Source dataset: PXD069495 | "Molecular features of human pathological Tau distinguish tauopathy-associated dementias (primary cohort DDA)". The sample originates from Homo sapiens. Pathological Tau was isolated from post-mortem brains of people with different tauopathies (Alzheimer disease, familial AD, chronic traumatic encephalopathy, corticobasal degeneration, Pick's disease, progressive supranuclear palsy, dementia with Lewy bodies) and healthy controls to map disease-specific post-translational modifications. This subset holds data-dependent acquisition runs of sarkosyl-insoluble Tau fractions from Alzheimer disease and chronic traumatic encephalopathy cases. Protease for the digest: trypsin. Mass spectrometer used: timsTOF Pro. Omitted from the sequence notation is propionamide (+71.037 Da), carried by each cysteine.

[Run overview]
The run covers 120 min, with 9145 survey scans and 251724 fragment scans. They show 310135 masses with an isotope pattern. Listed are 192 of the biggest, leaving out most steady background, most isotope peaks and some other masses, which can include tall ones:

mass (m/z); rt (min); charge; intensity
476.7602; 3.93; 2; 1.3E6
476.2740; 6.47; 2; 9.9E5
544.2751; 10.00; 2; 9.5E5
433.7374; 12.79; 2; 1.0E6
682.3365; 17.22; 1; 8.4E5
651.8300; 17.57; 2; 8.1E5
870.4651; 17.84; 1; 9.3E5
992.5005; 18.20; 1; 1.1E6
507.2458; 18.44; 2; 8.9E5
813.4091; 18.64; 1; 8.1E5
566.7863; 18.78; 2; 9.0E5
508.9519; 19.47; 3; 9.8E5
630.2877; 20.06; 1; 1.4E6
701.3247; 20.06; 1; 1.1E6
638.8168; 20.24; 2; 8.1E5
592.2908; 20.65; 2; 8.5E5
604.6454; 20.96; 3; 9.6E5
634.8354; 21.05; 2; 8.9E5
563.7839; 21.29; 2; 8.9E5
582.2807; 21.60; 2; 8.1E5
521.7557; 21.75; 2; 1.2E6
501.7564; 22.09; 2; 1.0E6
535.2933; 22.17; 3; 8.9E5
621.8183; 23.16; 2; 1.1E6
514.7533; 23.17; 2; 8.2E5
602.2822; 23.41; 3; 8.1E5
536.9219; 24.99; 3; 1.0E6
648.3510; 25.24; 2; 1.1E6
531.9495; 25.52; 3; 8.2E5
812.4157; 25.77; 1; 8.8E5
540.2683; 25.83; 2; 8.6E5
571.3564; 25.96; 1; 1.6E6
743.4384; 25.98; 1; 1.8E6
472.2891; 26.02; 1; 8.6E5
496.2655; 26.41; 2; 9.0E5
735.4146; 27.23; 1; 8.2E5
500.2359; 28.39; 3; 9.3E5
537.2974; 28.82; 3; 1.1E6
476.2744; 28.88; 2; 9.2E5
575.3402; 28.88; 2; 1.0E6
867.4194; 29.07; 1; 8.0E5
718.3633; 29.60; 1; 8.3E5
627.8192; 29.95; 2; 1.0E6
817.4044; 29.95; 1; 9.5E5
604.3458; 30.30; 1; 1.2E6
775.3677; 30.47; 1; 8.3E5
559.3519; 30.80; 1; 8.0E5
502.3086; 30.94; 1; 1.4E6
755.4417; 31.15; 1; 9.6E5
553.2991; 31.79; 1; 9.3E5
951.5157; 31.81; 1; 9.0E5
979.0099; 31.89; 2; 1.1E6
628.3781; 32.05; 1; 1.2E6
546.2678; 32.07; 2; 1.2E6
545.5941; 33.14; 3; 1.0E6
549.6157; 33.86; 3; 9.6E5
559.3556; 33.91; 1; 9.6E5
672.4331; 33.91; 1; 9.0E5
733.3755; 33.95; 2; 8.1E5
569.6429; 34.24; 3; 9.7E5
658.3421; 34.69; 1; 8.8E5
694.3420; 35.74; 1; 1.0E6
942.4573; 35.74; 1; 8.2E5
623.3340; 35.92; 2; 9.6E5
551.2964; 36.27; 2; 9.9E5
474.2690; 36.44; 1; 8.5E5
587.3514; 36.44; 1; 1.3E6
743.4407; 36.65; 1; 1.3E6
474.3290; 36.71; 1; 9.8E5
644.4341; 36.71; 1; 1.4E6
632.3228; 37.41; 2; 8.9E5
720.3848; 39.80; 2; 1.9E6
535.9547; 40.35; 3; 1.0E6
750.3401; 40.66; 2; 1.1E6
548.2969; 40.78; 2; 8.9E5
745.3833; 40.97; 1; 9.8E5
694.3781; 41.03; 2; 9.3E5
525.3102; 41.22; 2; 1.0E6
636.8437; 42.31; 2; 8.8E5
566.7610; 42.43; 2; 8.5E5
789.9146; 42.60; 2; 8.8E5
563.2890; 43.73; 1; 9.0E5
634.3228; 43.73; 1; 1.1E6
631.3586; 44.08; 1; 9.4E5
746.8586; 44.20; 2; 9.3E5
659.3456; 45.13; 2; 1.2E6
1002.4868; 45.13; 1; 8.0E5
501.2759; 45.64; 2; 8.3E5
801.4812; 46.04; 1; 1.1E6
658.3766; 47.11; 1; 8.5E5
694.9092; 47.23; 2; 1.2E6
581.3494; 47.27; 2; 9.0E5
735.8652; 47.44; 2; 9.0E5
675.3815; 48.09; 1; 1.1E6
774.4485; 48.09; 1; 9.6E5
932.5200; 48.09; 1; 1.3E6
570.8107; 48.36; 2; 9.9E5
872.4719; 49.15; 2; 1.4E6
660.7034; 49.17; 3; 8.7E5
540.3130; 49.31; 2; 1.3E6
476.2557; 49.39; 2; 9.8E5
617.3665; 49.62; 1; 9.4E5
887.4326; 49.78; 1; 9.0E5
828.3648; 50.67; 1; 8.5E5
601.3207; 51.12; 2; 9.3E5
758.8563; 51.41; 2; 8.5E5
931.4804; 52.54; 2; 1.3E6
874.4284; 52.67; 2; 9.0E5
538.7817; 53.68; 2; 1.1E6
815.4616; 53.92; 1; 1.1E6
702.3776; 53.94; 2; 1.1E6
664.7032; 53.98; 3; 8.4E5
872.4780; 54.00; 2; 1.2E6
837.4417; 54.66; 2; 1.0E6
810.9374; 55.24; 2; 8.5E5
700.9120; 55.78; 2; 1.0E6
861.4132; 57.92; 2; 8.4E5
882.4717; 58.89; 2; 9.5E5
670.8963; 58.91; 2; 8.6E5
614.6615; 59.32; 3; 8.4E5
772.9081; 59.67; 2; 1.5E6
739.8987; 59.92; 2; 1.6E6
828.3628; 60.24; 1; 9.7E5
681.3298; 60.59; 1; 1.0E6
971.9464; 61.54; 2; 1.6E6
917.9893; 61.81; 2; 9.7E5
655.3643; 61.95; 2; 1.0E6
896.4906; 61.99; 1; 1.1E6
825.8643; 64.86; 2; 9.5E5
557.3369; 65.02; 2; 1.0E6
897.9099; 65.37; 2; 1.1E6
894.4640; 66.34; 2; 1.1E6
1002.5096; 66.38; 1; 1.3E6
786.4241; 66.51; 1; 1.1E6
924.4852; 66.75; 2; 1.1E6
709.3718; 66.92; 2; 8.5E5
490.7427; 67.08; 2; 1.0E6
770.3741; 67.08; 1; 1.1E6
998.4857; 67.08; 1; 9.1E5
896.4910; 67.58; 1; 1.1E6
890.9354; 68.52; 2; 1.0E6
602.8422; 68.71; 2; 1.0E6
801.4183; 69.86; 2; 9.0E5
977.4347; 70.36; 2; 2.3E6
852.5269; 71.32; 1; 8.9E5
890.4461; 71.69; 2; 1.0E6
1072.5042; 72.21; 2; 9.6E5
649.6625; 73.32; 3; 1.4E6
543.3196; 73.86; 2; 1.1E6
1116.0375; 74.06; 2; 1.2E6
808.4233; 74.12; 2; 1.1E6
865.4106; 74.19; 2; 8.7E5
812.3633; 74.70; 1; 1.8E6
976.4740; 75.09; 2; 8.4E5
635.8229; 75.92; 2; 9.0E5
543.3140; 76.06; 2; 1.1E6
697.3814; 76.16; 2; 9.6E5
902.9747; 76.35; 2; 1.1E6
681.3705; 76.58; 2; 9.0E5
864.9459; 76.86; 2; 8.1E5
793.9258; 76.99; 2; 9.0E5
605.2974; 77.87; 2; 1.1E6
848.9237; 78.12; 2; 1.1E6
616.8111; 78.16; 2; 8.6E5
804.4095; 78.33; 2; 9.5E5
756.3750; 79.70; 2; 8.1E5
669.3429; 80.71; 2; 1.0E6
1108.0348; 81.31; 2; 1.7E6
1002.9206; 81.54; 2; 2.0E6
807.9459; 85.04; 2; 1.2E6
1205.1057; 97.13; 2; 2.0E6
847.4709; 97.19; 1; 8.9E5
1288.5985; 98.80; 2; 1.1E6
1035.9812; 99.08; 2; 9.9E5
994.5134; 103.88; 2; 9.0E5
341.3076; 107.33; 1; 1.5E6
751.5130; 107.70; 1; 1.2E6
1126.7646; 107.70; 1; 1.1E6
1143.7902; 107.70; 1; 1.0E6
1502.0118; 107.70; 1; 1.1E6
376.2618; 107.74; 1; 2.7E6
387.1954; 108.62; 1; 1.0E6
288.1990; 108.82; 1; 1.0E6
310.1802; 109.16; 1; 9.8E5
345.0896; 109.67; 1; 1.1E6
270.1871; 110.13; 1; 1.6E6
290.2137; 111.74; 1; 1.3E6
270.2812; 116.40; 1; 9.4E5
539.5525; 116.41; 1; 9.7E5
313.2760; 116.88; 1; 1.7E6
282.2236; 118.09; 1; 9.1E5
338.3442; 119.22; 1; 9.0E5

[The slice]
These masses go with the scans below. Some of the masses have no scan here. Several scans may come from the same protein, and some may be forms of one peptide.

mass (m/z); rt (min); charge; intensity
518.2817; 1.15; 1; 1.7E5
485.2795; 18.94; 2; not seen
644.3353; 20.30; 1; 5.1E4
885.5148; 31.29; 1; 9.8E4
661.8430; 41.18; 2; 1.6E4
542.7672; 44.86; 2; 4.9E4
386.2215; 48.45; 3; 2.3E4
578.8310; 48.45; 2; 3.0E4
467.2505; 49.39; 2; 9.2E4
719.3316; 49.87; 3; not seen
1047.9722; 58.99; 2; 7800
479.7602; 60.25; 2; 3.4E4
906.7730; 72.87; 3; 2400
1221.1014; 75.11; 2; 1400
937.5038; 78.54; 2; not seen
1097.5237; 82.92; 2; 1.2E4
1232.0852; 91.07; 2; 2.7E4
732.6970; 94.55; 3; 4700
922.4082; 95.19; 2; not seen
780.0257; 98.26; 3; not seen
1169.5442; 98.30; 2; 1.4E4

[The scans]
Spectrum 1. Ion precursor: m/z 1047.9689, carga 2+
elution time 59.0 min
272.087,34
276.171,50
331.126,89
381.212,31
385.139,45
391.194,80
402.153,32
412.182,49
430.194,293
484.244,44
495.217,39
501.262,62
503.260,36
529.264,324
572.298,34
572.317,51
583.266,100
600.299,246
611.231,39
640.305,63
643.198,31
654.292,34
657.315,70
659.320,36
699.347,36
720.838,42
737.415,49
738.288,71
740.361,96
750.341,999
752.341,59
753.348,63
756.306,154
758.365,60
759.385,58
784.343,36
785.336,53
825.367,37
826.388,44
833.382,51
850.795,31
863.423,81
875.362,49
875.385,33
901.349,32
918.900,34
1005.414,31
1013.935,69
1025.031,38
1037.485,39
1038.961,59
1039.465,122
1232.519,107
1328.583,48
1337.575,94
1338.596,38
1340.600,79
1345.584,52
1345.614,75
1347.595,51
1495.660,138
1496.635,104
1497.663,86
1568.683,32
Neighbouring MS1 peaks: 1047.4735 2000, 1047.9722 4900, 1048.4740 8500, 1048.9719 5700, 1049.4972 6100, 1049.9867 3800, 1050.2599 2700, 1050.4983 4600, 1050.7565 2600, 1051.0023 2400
Annotated peaks:
y2 276.171
b3 331.126
y3 391.194
b4-H2O 412.182
b4 430.194
b5 529.264
y9++ 583.266
b6 600.299
b7-NH3 640.305
b7 657.315
b8-H2O 740.361
y6 750.341
b8 758.365
y15++ 833.382
y7 863.423
y8 1037.485
precursor-H2O++ 1038.961
precursor-NH3++ 1039.465
b12 1232.519
b13-NH3 1328.583
y11 1337.575
b13 1345.614
y13 1495.660
Best candidate: NSEVVAGTGDQCLPFDDTR, 99%
Protein: Teneurin-4 (TENM4, Q6N022)

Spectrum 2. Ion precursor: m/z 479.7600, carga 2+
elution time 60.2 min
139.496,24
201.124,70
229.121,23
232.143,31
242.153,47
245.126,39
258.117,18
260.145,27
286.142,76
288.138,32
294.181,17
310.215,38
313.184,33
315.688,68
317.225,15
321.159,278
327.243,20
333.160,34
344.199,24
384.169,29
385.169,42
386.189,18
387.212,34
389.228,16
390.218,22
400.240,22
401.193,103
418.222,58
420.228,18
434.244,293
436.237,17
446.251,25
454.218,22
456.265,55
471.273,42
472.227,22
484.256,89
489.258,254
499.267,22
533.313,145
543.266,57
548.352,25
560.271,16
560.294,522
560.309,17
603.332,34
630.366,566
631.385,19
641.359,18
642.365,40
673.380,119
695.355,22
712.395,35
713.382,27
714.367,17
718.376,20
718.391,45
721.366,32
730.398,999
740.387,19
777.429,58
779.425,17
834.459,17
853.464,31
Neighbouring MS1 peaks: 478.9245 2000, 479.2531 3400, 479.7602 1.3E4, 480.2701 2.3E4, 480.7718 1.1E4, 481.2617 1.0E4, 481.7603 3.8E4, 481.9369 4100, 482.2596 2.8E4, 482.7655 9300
Annotated peaks:
a2 201.124
b2 229.121
y2 232.143
b3 286.142
y3-NH3 401.193
y3 418.222
y4-NH3 472.227
y4 489.258
y5-NH3 543.266
y5 560.294
y6 673.380
y7-NH3 713.382
y7 730.398
Best candidate: DIGLAAWGR, 99%
Protein: Adenosylhomocysteinase (AHCY, P23526)

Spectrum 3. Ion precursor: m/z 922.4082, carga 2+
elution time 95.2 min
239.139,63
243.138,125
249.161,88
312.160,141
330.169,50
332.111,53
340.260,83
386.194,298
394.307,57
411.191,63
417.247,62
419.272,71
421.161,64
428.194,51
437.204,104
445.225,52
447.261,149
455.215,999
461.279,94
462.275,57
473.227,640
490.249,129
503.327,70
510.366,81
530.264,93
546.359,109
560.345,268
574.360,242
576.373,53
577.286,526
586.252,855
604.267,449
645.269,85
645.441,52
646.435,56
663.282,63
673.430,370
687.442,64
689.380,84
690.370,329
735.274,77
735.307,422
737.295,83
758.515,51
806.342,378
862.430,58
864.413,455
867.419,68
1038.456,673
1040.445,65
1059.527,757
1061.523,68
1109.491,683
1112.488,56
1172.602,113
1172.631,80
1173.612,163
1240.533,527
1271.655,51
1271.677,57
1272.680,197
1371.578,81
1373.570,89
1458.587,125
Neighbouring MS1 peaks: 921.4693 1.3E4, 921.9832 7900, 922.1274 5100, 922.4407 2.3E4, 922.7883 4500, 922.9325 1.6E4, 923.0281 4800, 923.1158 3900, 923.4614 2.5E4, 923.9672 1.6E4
Annotated peaks:
b2-H2O 239.139
internal SDE 332.111
b3 386.194
internal SMMA 421.161
b4-H2O 455.215
b4 473.227
y4 490.249
y5 577.286
b5-H2O 586.252
b5 604.267
y6 690.370
b6 735.307
b7 806.342
y7 864.413
y8 1038.456
y9 1109.491
y10 1240.533
y11 1371.578
y12 1458.587
Best candidate: (ac)-TLESMMACCLSDEVK, 99%
Protein: Guanine nucleotide-binding protein subunit alpha-11 (GNA11, P29992)
Probably mixed in: LLIYAVLPTGDVIGDSAK, 2+, precursor 923.03. Ions: b3 340.260, b5 574.360, b6 673.430, y7 689.380, y11 1059.527, y13 1271.677

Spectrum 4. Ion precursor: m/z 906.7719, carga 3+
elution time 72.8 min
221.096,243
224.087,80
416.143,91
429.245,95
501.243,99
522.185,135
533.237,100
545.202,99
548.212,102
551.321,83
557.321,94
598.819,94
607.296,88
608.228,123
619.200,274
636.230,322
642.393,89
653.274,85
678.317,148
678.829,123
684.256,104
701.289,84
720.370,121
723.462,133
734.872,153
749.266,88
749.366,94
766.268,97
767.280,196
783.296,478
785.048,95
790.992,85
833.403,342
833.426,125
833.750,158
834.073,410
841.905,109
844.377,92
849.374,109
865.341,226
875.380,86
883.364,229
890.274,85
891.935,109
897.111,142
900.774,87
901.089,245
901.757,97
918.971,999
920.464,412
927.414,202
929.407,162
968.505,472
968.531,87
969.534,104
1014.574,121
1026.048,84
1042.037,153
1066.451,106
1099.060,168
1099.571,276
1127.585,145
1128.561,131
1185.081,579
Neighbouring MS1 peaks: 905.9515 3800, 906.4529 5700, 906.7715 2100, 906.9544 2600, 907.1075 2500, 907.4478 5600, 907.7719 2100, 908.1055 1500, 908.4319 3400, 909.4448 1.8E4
Annotated peaks:
b2 221.096
internal EN(deam)GN 416.143
internal SNVK 429.245
b5 522.185
a6 608.228
b6-NH3 619.200
b6 636.230
y11++ 678.317
y12++ 734.872
b7-NH3 766.268
b7 783.296
y22+++ 833.403
y14-NH3++ 833.426
b8-NH3 865.341
precursor-H2O+++ 900.774
precursor-NH3+++ 901.089
y16++ 918.971
y7 927.414
y17++ 968.505
y18++ 1042.037
y19++ 1099.060
y19++ isotope 1099.571
y20++ 1127.585
y21++ 1185.081
Best candidate: GYEN(deam)GNFVGPTIISNVKPNMTCYK, 90%
Protein: Methylmalonate-semialdehyde/malonate-semialdehyde dehydrogenase [acylating], mitochondrial (ALDH6A1, Q02252)

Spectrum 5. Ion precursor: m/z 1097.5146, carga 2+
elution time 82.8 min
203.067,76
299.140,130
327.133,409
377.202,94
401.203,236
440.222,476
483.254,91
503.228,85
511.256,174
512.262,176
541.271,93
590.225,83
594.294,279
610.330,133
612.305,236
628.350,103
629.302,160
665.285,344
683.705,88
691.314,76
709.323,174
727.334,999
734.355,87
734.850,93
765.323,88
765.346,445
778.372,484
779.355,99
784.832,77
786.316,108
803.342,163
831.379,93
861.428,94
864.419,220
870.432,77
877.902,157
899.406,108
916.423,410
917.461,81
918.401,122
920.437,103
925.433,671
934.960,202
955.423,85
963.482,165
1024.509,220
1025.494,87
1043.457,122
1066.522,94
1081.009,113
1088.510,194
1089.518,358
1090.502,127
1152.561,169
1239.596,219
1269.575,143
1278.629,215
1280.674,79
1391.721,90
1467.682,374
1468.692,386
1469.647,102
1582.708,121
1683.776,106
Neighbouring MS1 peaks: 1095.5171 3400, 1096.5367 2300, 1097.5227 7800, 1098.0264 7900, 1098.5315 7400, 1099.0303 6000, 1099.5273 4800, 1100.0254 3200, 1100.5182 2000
Annotated peaks:
internal SD 203.067
a2 299.140
b2 327.133
internal LATD 401.203
b3 440.222
b4 511.256
b5-H2O 594.294
b5 612.305
y6 665.285
b6-H2O 709.323
b6 727.334
y14++ 734.355
y7 778.372
y17++ 877.902
y8 925.433
b8 955.423
y9 1024.509
precursor-H2O++ 1088.510
y11 1152.561
y12 1239.596
b12 1269.575
y14 1467.682
y14 isotope 1468.692
y15 1582.708
y16 1683.776
Best candidate: YYLATDPMSGAVFLSDSNSR, 99%
Protein: Teneurin-4 (TENM4, Q6N022)

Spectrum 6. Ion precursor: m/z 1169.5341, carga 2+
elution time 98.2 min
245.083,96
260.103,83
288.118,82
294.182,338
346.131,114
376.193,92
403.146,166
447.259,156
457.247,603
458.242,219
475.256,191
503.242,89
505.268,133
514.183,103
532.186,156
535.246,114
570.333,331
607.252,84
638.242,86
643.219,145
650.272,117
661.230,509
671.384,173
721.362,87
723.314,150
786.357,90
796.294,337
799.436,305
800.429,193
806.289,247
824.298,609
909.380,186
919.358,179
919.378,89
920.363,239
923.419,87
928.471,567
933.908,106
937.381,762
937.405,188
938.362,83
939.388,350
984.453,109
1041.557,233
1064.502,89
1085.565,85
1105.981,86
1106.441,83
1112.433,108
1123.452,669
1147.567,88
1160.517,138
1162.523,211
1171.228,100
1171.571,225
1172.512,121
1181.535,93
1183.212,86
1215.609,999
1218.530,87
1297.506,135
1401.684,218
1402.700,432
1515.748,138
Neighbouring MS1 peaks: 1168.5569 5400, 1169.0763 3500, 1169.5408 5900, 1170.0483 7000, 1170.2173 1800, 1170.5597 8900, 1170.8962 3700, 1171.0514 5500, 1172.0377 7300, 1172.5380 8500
Annotated peaks:
b3 288.118
y2 294.182
b4 403.146
y3 457.247
b5-H2O 514.183
b5 532.186
y4 570.333
b6-H2O 643.219
b6 661.230
y5 671.384
y6 799.436
b7-H2O 806.289
b7 824.298
a8 909.380
b8-H2O 919.358
y7 928.471
b8 937.381
y8 1041.557
b9 1123.452
precursor-H2O++ 1160.517
y9 1215.609
b10 1297.506
y10 1401.684
Best candidate: GETDEEYLWCIEQTLYFK, 99%
Protein: Adenosylhomocysteinase (AHCY, P23526)

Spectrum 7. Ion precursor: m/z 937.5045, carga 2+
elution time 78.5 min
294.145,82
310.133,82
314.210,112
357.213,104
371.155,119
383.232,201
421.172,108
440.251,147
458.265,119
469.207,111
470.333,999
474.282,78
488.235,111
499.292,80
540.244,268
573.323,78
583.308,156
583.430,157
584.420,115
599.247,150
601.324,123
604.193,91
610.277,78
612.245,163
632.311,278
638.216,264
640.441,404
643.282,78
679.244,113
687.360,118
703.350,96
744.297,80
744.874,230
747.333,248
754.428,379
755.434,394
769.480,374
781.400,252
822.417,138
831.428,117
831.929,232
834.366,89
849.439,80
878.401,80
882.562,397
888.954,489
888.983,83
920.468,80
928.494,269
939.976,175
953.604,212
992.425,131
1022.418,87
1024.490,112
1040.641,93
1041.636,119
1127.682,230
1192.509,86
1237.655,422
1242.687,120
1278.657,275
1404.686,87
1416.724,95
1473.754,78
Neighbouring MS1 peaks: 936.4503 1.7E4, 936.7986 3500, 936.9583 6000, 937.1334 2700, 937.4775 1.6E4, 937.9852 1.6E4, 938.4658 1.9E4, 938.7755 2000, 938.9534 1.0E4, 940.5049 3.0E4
Annotated peaks:
b3 314.210
b4-H2O 383.232
b5-H2O 440.251
b5 458.265
y4 470.333
b6 632.311
y6 640.441
b7 747.333
y7 769.480
y16-H2O++ 822.417
y16++ 831.428
y16++ isotope 831.929
b8 834.366
y8 882.562
precursor-H2O++ 928.494
y9 953.604
b10 992.425
y10 1040.641
y10 isotope 1041.636
y11 1127.682
y12 1242.687
b14 1404.686
y13 1416.724
y14 1473.754
Best candidate: VLTSGCDSSALEGLPLIK, 99%
Protein: Copper homeostasis protein cutC homolog (CUTC, Q9NTM9)

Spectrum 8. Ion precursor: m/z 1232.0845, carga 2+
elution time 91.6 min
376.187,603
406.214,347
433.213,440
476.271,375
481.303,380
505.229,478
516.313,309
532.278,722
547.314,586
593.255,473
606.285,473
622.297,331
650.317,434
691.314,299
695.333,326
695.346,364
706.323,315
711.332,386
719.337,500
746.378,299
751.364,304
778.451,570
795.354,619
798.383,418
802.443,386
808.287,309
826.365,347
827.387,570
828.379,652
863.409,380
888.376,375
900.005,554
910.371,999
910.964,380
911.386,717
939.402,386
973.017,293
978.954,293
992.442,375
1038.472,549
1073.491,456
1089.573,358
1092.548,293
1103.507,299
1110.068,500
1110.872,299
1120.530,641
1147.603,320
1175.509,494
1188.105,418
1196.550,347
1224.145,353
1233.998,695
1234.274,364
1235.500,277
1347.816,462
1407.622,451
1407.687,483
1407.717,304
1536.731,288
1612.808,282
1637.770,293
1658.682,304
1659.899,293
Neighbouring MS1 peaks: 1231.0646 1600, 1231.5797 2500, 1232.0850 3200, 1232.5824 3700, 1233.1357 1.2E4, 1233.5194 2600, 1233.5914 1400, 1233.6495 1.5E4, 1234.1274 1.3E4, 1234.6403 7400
Annotated peaks: none made
Best candidate: unidentified

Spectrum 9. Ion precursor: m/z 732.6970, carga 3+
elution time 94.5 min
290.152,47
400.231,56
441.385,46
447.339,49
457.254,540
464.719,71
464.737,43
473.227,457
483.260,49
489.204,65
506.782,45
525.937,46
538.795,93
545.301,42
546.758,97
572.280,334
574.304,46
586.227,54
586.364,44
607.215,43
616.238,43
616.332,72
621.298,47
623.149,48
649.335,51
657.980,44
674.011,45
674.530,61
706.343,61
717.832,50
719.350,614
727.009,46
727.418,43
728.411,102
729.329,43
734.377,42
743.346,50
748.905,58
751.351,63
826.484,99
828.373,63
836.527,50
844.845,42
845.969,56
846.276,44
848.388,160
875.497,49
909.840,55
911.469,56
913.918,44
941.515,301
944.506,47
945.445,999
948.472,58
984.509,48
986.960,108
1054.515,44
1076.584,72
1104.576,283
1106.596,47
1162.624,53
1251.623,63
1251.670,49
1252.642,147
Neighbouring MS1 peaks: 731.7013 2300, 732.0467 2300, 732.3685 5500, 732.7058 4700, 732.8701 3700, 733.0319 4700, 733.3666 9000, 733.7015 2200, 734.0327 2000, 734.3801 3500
Annotated peaks:
y3 400.231
y4 457.254
y8++ 473.227
y9++ 546.758
y5 572.280
y6 719.350
b6 727.418
b7 826.484
y7 848.388
b8 941.515
y8 945.445
a9 1076.584
b9 1104.576
Best candidate: ILYSHLVDYFPEFDGPQR, 99%
Protein: Guanine nucleotide-binding protein subunit alpha-11 (GNA11, P29992)

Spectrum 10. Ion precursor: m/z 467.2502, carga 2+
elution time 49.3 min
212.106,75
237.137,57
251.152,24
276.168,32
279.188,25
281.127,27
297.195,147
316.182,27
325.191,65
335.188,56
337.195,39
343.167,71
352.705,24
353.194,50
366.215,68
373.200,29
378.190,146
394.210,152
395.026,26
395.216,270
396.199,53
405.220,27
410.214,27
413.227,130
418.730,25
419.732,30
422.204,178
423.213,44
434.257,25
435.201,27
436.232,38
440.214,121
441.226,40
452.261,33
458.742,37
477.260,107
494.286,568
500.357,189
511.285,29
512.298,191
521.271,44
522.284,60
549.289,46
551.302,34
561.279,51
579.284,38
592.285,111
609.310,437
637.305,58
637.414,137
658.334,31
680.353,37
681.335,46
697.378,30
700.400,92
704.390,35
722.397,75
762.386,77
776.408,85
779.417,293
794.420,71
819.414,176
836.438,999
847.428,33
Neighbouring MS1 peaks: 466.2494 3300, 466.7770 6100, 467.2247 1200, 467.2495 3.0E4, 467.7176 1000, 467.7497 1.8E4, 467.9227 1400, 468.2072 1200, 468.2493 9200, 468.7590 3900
Annotated peaks:
b3 212.106
y2 276.168
b4 325.191
y5-NH3++ 353.194
y7-NH3++ 410.214
y7++ 418.730
internal FWT 435.201
precursor-NH3++ 458.742
y4-NH3 592.285
y4 609.310
b6 658.334
y5-H2O 704.390
y5 722.397
y6-NH3 762.386
y6 779.417
y7-NH3 819.414
y7 836.438
Best candidate: PGGLFWTR, 98%
Protein: Proteasome activator complex subunit 4 (PSME4, Q14997)

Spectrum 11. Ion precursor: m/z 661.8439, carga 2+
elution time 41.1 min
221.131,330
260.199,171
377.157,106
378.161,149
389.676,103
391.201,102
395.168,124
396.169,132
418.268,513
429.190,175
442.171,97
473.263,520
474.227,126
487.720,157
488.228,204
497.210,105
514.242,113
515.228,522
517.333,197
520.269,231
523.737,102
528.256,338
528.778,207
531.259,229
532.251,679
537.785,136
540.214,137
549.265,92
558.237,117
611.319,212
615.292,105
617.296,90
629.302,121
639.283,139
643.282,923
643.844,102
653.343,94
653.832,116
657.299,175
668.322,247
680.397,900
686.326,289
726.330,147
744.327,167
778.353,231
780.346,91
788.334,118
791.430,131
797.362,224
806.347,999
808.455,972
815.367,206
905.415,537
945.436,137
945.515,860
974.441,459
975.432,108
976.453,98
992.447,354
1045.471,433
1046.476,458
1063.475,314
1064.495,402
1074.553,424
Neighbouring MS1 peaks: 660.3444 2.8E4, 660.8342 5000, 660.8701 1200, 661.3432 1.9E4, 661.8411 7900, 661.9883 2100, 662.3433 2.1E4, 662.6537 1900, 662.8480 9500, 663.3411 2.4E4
Annotated peaks:
a2 221.131
y2 260.199
b3 378.161
b6-NH3++ 395.168
y4 418.268
internal HQY 429.190
y8++ 473.263
b8-H2O++ 487.720
b4-H2O 497.210
b4 515.228
y5 517.333
b9-NH3++ 523.737
internal HQYV 528.256
y9-H2O++ 528.778
b9++ 532.251
y9++ 537.785
y10++ 611.319
a5 615.292
b5 643.282
y6 680.397
a6 778.353
b6-H2O 788.334
y7-NH3 791.430
b6 806.347
y7 808.455
b7 905.415
y8 945.515
b8-H2O 974.441
b8-NH3 975.432
b8 992.447
b9-H2O 1045.471
b9-NH3 1046.476
b9 1063.475
y9 1074.553
Best candidate: TFEHQYVSAIK, 99%
Protein: Guanine nucleotide-binding protein subunit alpha-11 (GNA11, P29992)

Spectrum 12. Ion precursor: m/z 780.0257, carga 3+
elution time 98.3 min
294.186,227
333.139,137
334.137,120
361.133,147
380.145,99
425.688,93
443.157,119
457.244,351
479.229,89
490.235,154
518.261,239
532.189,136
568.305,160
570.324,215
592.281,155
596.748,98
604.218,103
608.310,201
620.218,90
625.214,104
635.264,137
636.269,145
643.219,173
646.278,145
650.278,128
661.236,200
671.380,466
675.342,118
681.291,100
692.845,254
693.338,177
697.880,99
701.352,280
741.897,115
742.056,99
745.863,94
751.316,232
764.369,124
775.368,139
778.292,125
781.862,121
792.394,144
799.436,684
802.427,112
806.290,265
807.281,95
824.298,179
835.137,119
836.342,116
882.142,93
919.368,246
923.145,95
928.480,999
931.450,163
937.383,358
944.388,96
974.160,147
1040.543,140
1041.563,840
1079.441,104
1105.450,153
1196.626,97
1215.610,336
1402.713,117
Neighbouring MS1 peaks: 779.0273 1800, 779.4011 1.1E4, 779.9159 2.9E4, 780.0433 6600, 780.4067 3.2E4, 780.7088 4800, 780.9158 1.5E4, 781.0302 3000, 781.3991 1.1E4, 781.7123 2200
Same neutral mass as scan 6, in a different charge state and at about the same time. Shared peaks include that scan's y2, y3, y4, y5, y6, y7, y8 and y9.
Annotated peaks:
y2 294.186
internal WC-CO 333.139
internal WC 361.133
y3 457.244
b5 532.189
y4 570.324
internal EYLW 592.281
y9++ 608.310
b6-H2O 643.219
b6 661.236
y5 671.380
y10-NH3++ 692.845
y10++ 701.352
y6 799.436
b7-H2O 806.290
b7 824.298
b8-H2O 919.368
y7 928.480
b8 937.383
y8 1041.563
b9-H2O 1105.450
y9 1215.610
Best candidate: GETDEEYLWCIEQTLYFK, 99%
Protein: Adenosylhomocysteinase (AHCY, P23526)

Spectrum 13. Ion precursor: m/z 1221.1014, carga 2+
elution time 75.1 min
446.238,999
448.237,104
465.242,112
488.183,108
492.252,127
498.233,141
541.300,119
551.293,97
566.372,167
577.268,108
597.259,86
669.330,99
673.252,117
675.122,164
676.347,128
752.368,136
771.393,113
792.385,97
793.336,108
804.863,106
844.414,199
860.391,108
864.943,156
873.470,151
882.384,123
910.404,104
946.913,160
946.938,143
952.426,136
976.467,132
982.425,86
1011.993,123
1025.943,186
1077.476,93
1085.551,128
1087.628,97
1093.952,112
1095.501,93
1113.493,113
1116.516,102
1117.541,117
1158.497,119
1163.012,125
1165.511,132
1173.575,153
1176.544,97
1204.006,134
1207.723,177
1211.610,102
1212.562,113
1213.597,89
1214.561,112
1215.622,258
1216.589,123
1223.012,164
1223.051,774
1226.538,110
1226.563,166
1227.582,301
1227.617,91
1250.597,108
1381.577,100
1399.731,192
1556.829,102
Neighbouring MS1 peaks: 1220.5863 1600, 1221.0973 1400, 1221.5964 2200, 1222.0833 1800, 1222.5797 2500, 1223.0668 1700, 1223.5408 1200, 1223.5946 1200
Annotated peaks:
y4 446.238
y6 676.347
b9-NH3 982.425
b10 1113.493
y11 1215.622
Best candidate: FSDASYQSINIPVTQNMVPSSR, 60%
Protein: Complement C5 (C5, P01031), if the peptide is right

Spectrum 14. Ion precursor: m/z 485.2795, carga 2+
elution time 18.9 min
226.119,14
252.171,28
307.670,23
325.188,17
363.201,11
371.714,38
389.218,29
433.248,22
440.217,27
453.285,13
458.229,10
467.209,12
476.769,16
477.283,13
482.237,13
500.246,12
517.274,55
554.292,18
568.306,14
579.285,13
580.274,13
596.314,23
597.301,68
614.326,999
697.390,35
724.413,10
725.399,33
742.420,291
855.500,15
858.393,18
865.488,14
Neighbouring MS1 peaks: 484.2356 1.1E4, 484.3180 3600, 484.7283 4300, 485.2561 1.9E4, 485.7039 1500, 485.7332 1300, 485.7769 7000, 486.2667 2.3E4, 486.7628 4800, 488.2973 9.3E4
Annotated peaks:
internal PQ 226.119
y5++ 307.670
internal PQV 325.188
y6-NH3++ 363.201
y6++ 371.714
y3 389.218
internal PQVD 440.217
b4 453.285
precursor-NH3++ 476.769
y4-NH3 500.246
y4 517.274
y5-H2O 596.314
y5-NH3 597.301
y5 614.326
y6-H2O 724.413
y6-NH3 725.399
y6 742.420
y7 855.500
Best candidate: NIKPQVDR, 99%
Protein: Adenosylhomocysteinase (AHCY, P23526)

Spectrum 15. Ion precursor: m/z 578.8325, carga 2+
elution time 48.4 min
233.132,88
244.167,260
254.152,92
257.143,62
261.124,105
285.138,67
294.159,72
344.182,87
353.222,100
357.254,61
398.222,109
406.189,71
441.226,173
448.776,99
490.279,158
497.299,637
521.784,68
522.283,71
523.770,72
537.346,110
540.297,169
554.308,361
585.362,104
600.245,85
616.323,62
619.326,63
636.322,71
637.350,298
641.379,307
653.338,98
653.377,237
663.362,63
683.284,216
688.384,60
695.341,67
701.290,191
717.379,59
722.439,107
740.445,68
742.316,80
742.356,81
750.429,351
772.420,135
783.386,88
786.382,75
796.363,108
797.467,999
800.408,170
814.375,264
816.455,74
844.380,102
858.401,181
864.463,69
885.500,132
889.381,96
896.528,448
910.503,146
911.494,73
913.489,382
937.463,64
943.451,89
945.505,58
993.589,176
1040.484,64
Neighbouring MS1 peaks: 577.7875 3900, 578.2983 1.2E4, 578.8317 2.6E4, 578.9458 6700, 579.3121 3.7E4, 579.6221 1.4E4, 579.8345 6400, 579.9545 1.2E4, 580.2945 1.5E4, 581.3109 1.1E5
Annotated peaks:
a2 233.132
y2 244.167
internal PVG 254.152
b2 261.124
internal GVH 294.159
y3 357.254
internal HFL 398.222
internal GVHF 441.226
y8++ 448.776
internal PVGVH 490.279
y9++ 497.299
internal PVGVHF 637.350
y5 641.379
b6 653.338
y6 740.445
a7 772.420
y7 797.467
b7 800.408
a8 885.500
y8 896.528
b8 913.489
y9 993.589
Best candidate: YPVGVHFLPK, 99%
Protein: Adenosylhomocysteinase (AHCY, P23526)

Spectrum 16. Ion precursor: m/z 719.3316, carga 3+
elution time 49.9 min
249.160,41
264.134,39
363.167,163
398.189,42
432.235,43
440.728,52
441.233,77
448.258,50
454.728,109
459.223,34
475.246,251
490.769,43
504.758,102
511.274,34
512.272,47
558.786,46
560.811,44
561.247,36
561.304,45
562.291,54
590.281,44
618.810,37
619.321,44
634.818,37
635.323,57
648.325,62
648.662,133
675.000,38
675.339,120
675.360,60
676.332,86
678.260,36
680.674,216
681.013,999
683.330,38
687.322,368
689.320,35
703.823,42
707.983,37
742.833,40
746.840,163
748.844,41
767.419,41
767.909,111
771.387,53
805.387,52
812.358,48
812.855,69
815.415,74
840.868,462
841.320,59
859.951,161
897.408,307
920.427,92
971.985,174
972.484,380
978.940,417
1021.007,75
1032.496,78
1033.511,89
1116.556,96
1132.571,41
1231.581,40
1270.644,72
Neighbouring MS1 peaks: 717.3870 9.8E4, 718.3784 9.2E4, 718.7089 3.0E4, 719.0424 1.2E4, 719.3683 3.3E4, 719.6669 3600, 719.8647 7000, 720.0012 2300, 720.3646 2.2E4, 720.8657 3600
Annotated peaks:
b3 363.167
b4-NH3 459.223
y3 475.246
y9++ 558.786
y5 687.322
y12++ 746.840
y13++ 812.358
y13++ isotope 812.855
y6 815.415
y14++ 840.868
y15++ 897.408
y16++ 978.940
y9 1116.556
y10 1231.581
Best candidate: AQYLGMSCDGPFKPDHYR, 99%
Protein: Adenosylhomocysteinase (AHCY, P23526)

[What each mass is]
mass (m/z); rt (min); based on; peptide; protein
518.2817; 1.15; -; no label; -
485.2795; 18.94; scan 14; NIKPQVDR; AHCY
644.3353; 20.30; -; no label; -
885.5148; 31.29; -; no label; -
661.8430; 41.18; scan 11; TFEHQYVSAIK; GNA11
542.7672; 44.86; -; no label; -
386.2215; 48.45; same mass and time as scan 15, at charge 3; YPVGVHFLPK; AHCY
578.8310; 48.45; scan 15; YPVGVHFLPK; AHCY
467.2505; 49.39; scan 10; PGGLFWTR; PSME4
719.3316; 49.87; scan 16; AQYLGMSCDGPFKPDHYR; AHCY
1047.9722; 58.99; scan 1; NSEVVAGTGDQCLPFDDTR; TENM4
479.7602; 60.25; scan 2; DIGLAAWGR; AHCY
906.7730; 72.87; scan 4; GYEN(deam)GNFVGPTIISNVKPNMTCYK; ALDH6A1
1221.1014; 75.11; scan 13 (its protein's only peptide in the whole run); FSDASYQSINIPVTQNMVPSSR (uncertain); C5, if the peptide is right (rests on one peptide)
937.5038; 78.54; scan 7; VLTSGCDSSALEGLPLIK; CUTC
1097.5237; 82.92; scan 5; YYLATDPMSGAVFLSDSNSR; TENM4
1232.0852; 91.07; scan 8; no label; -
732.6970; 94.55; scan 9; ILYSHLVDYFPEFDGPQR; GNA11
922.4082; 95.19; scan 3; (ac)-TLESMMACCLSDEVK; GNA11
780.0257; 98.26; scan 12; GETDEEYLWCIEQTLYFK; AHCY
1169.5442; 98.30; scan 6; GETDEEYLWCIEQTLYFK; AHCY

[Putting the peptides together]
- Scans 1 and 5: 2 peptides of Teneurin-4 (TENM4, Q6N022). These scans cover residues 1281-1300 and 1317-1335 of its 2769 residues.
- Scans 2, 6, 12, 14, 15 and 16: 5 peptides of Adenosylhomocysteinase (AHCY, P23526). These scans cover residues 11-19, 104-121, 320-327, 379-388 and 414-431 of its 432 residues.
- Scans 3, 9 and 11: 3 peptides of Guanine nucleotide-binding protein subunit alpha-11 (GNA11, P29992). These scans cover residues 2-16, 123-133 and 283-300 of its 359 residues.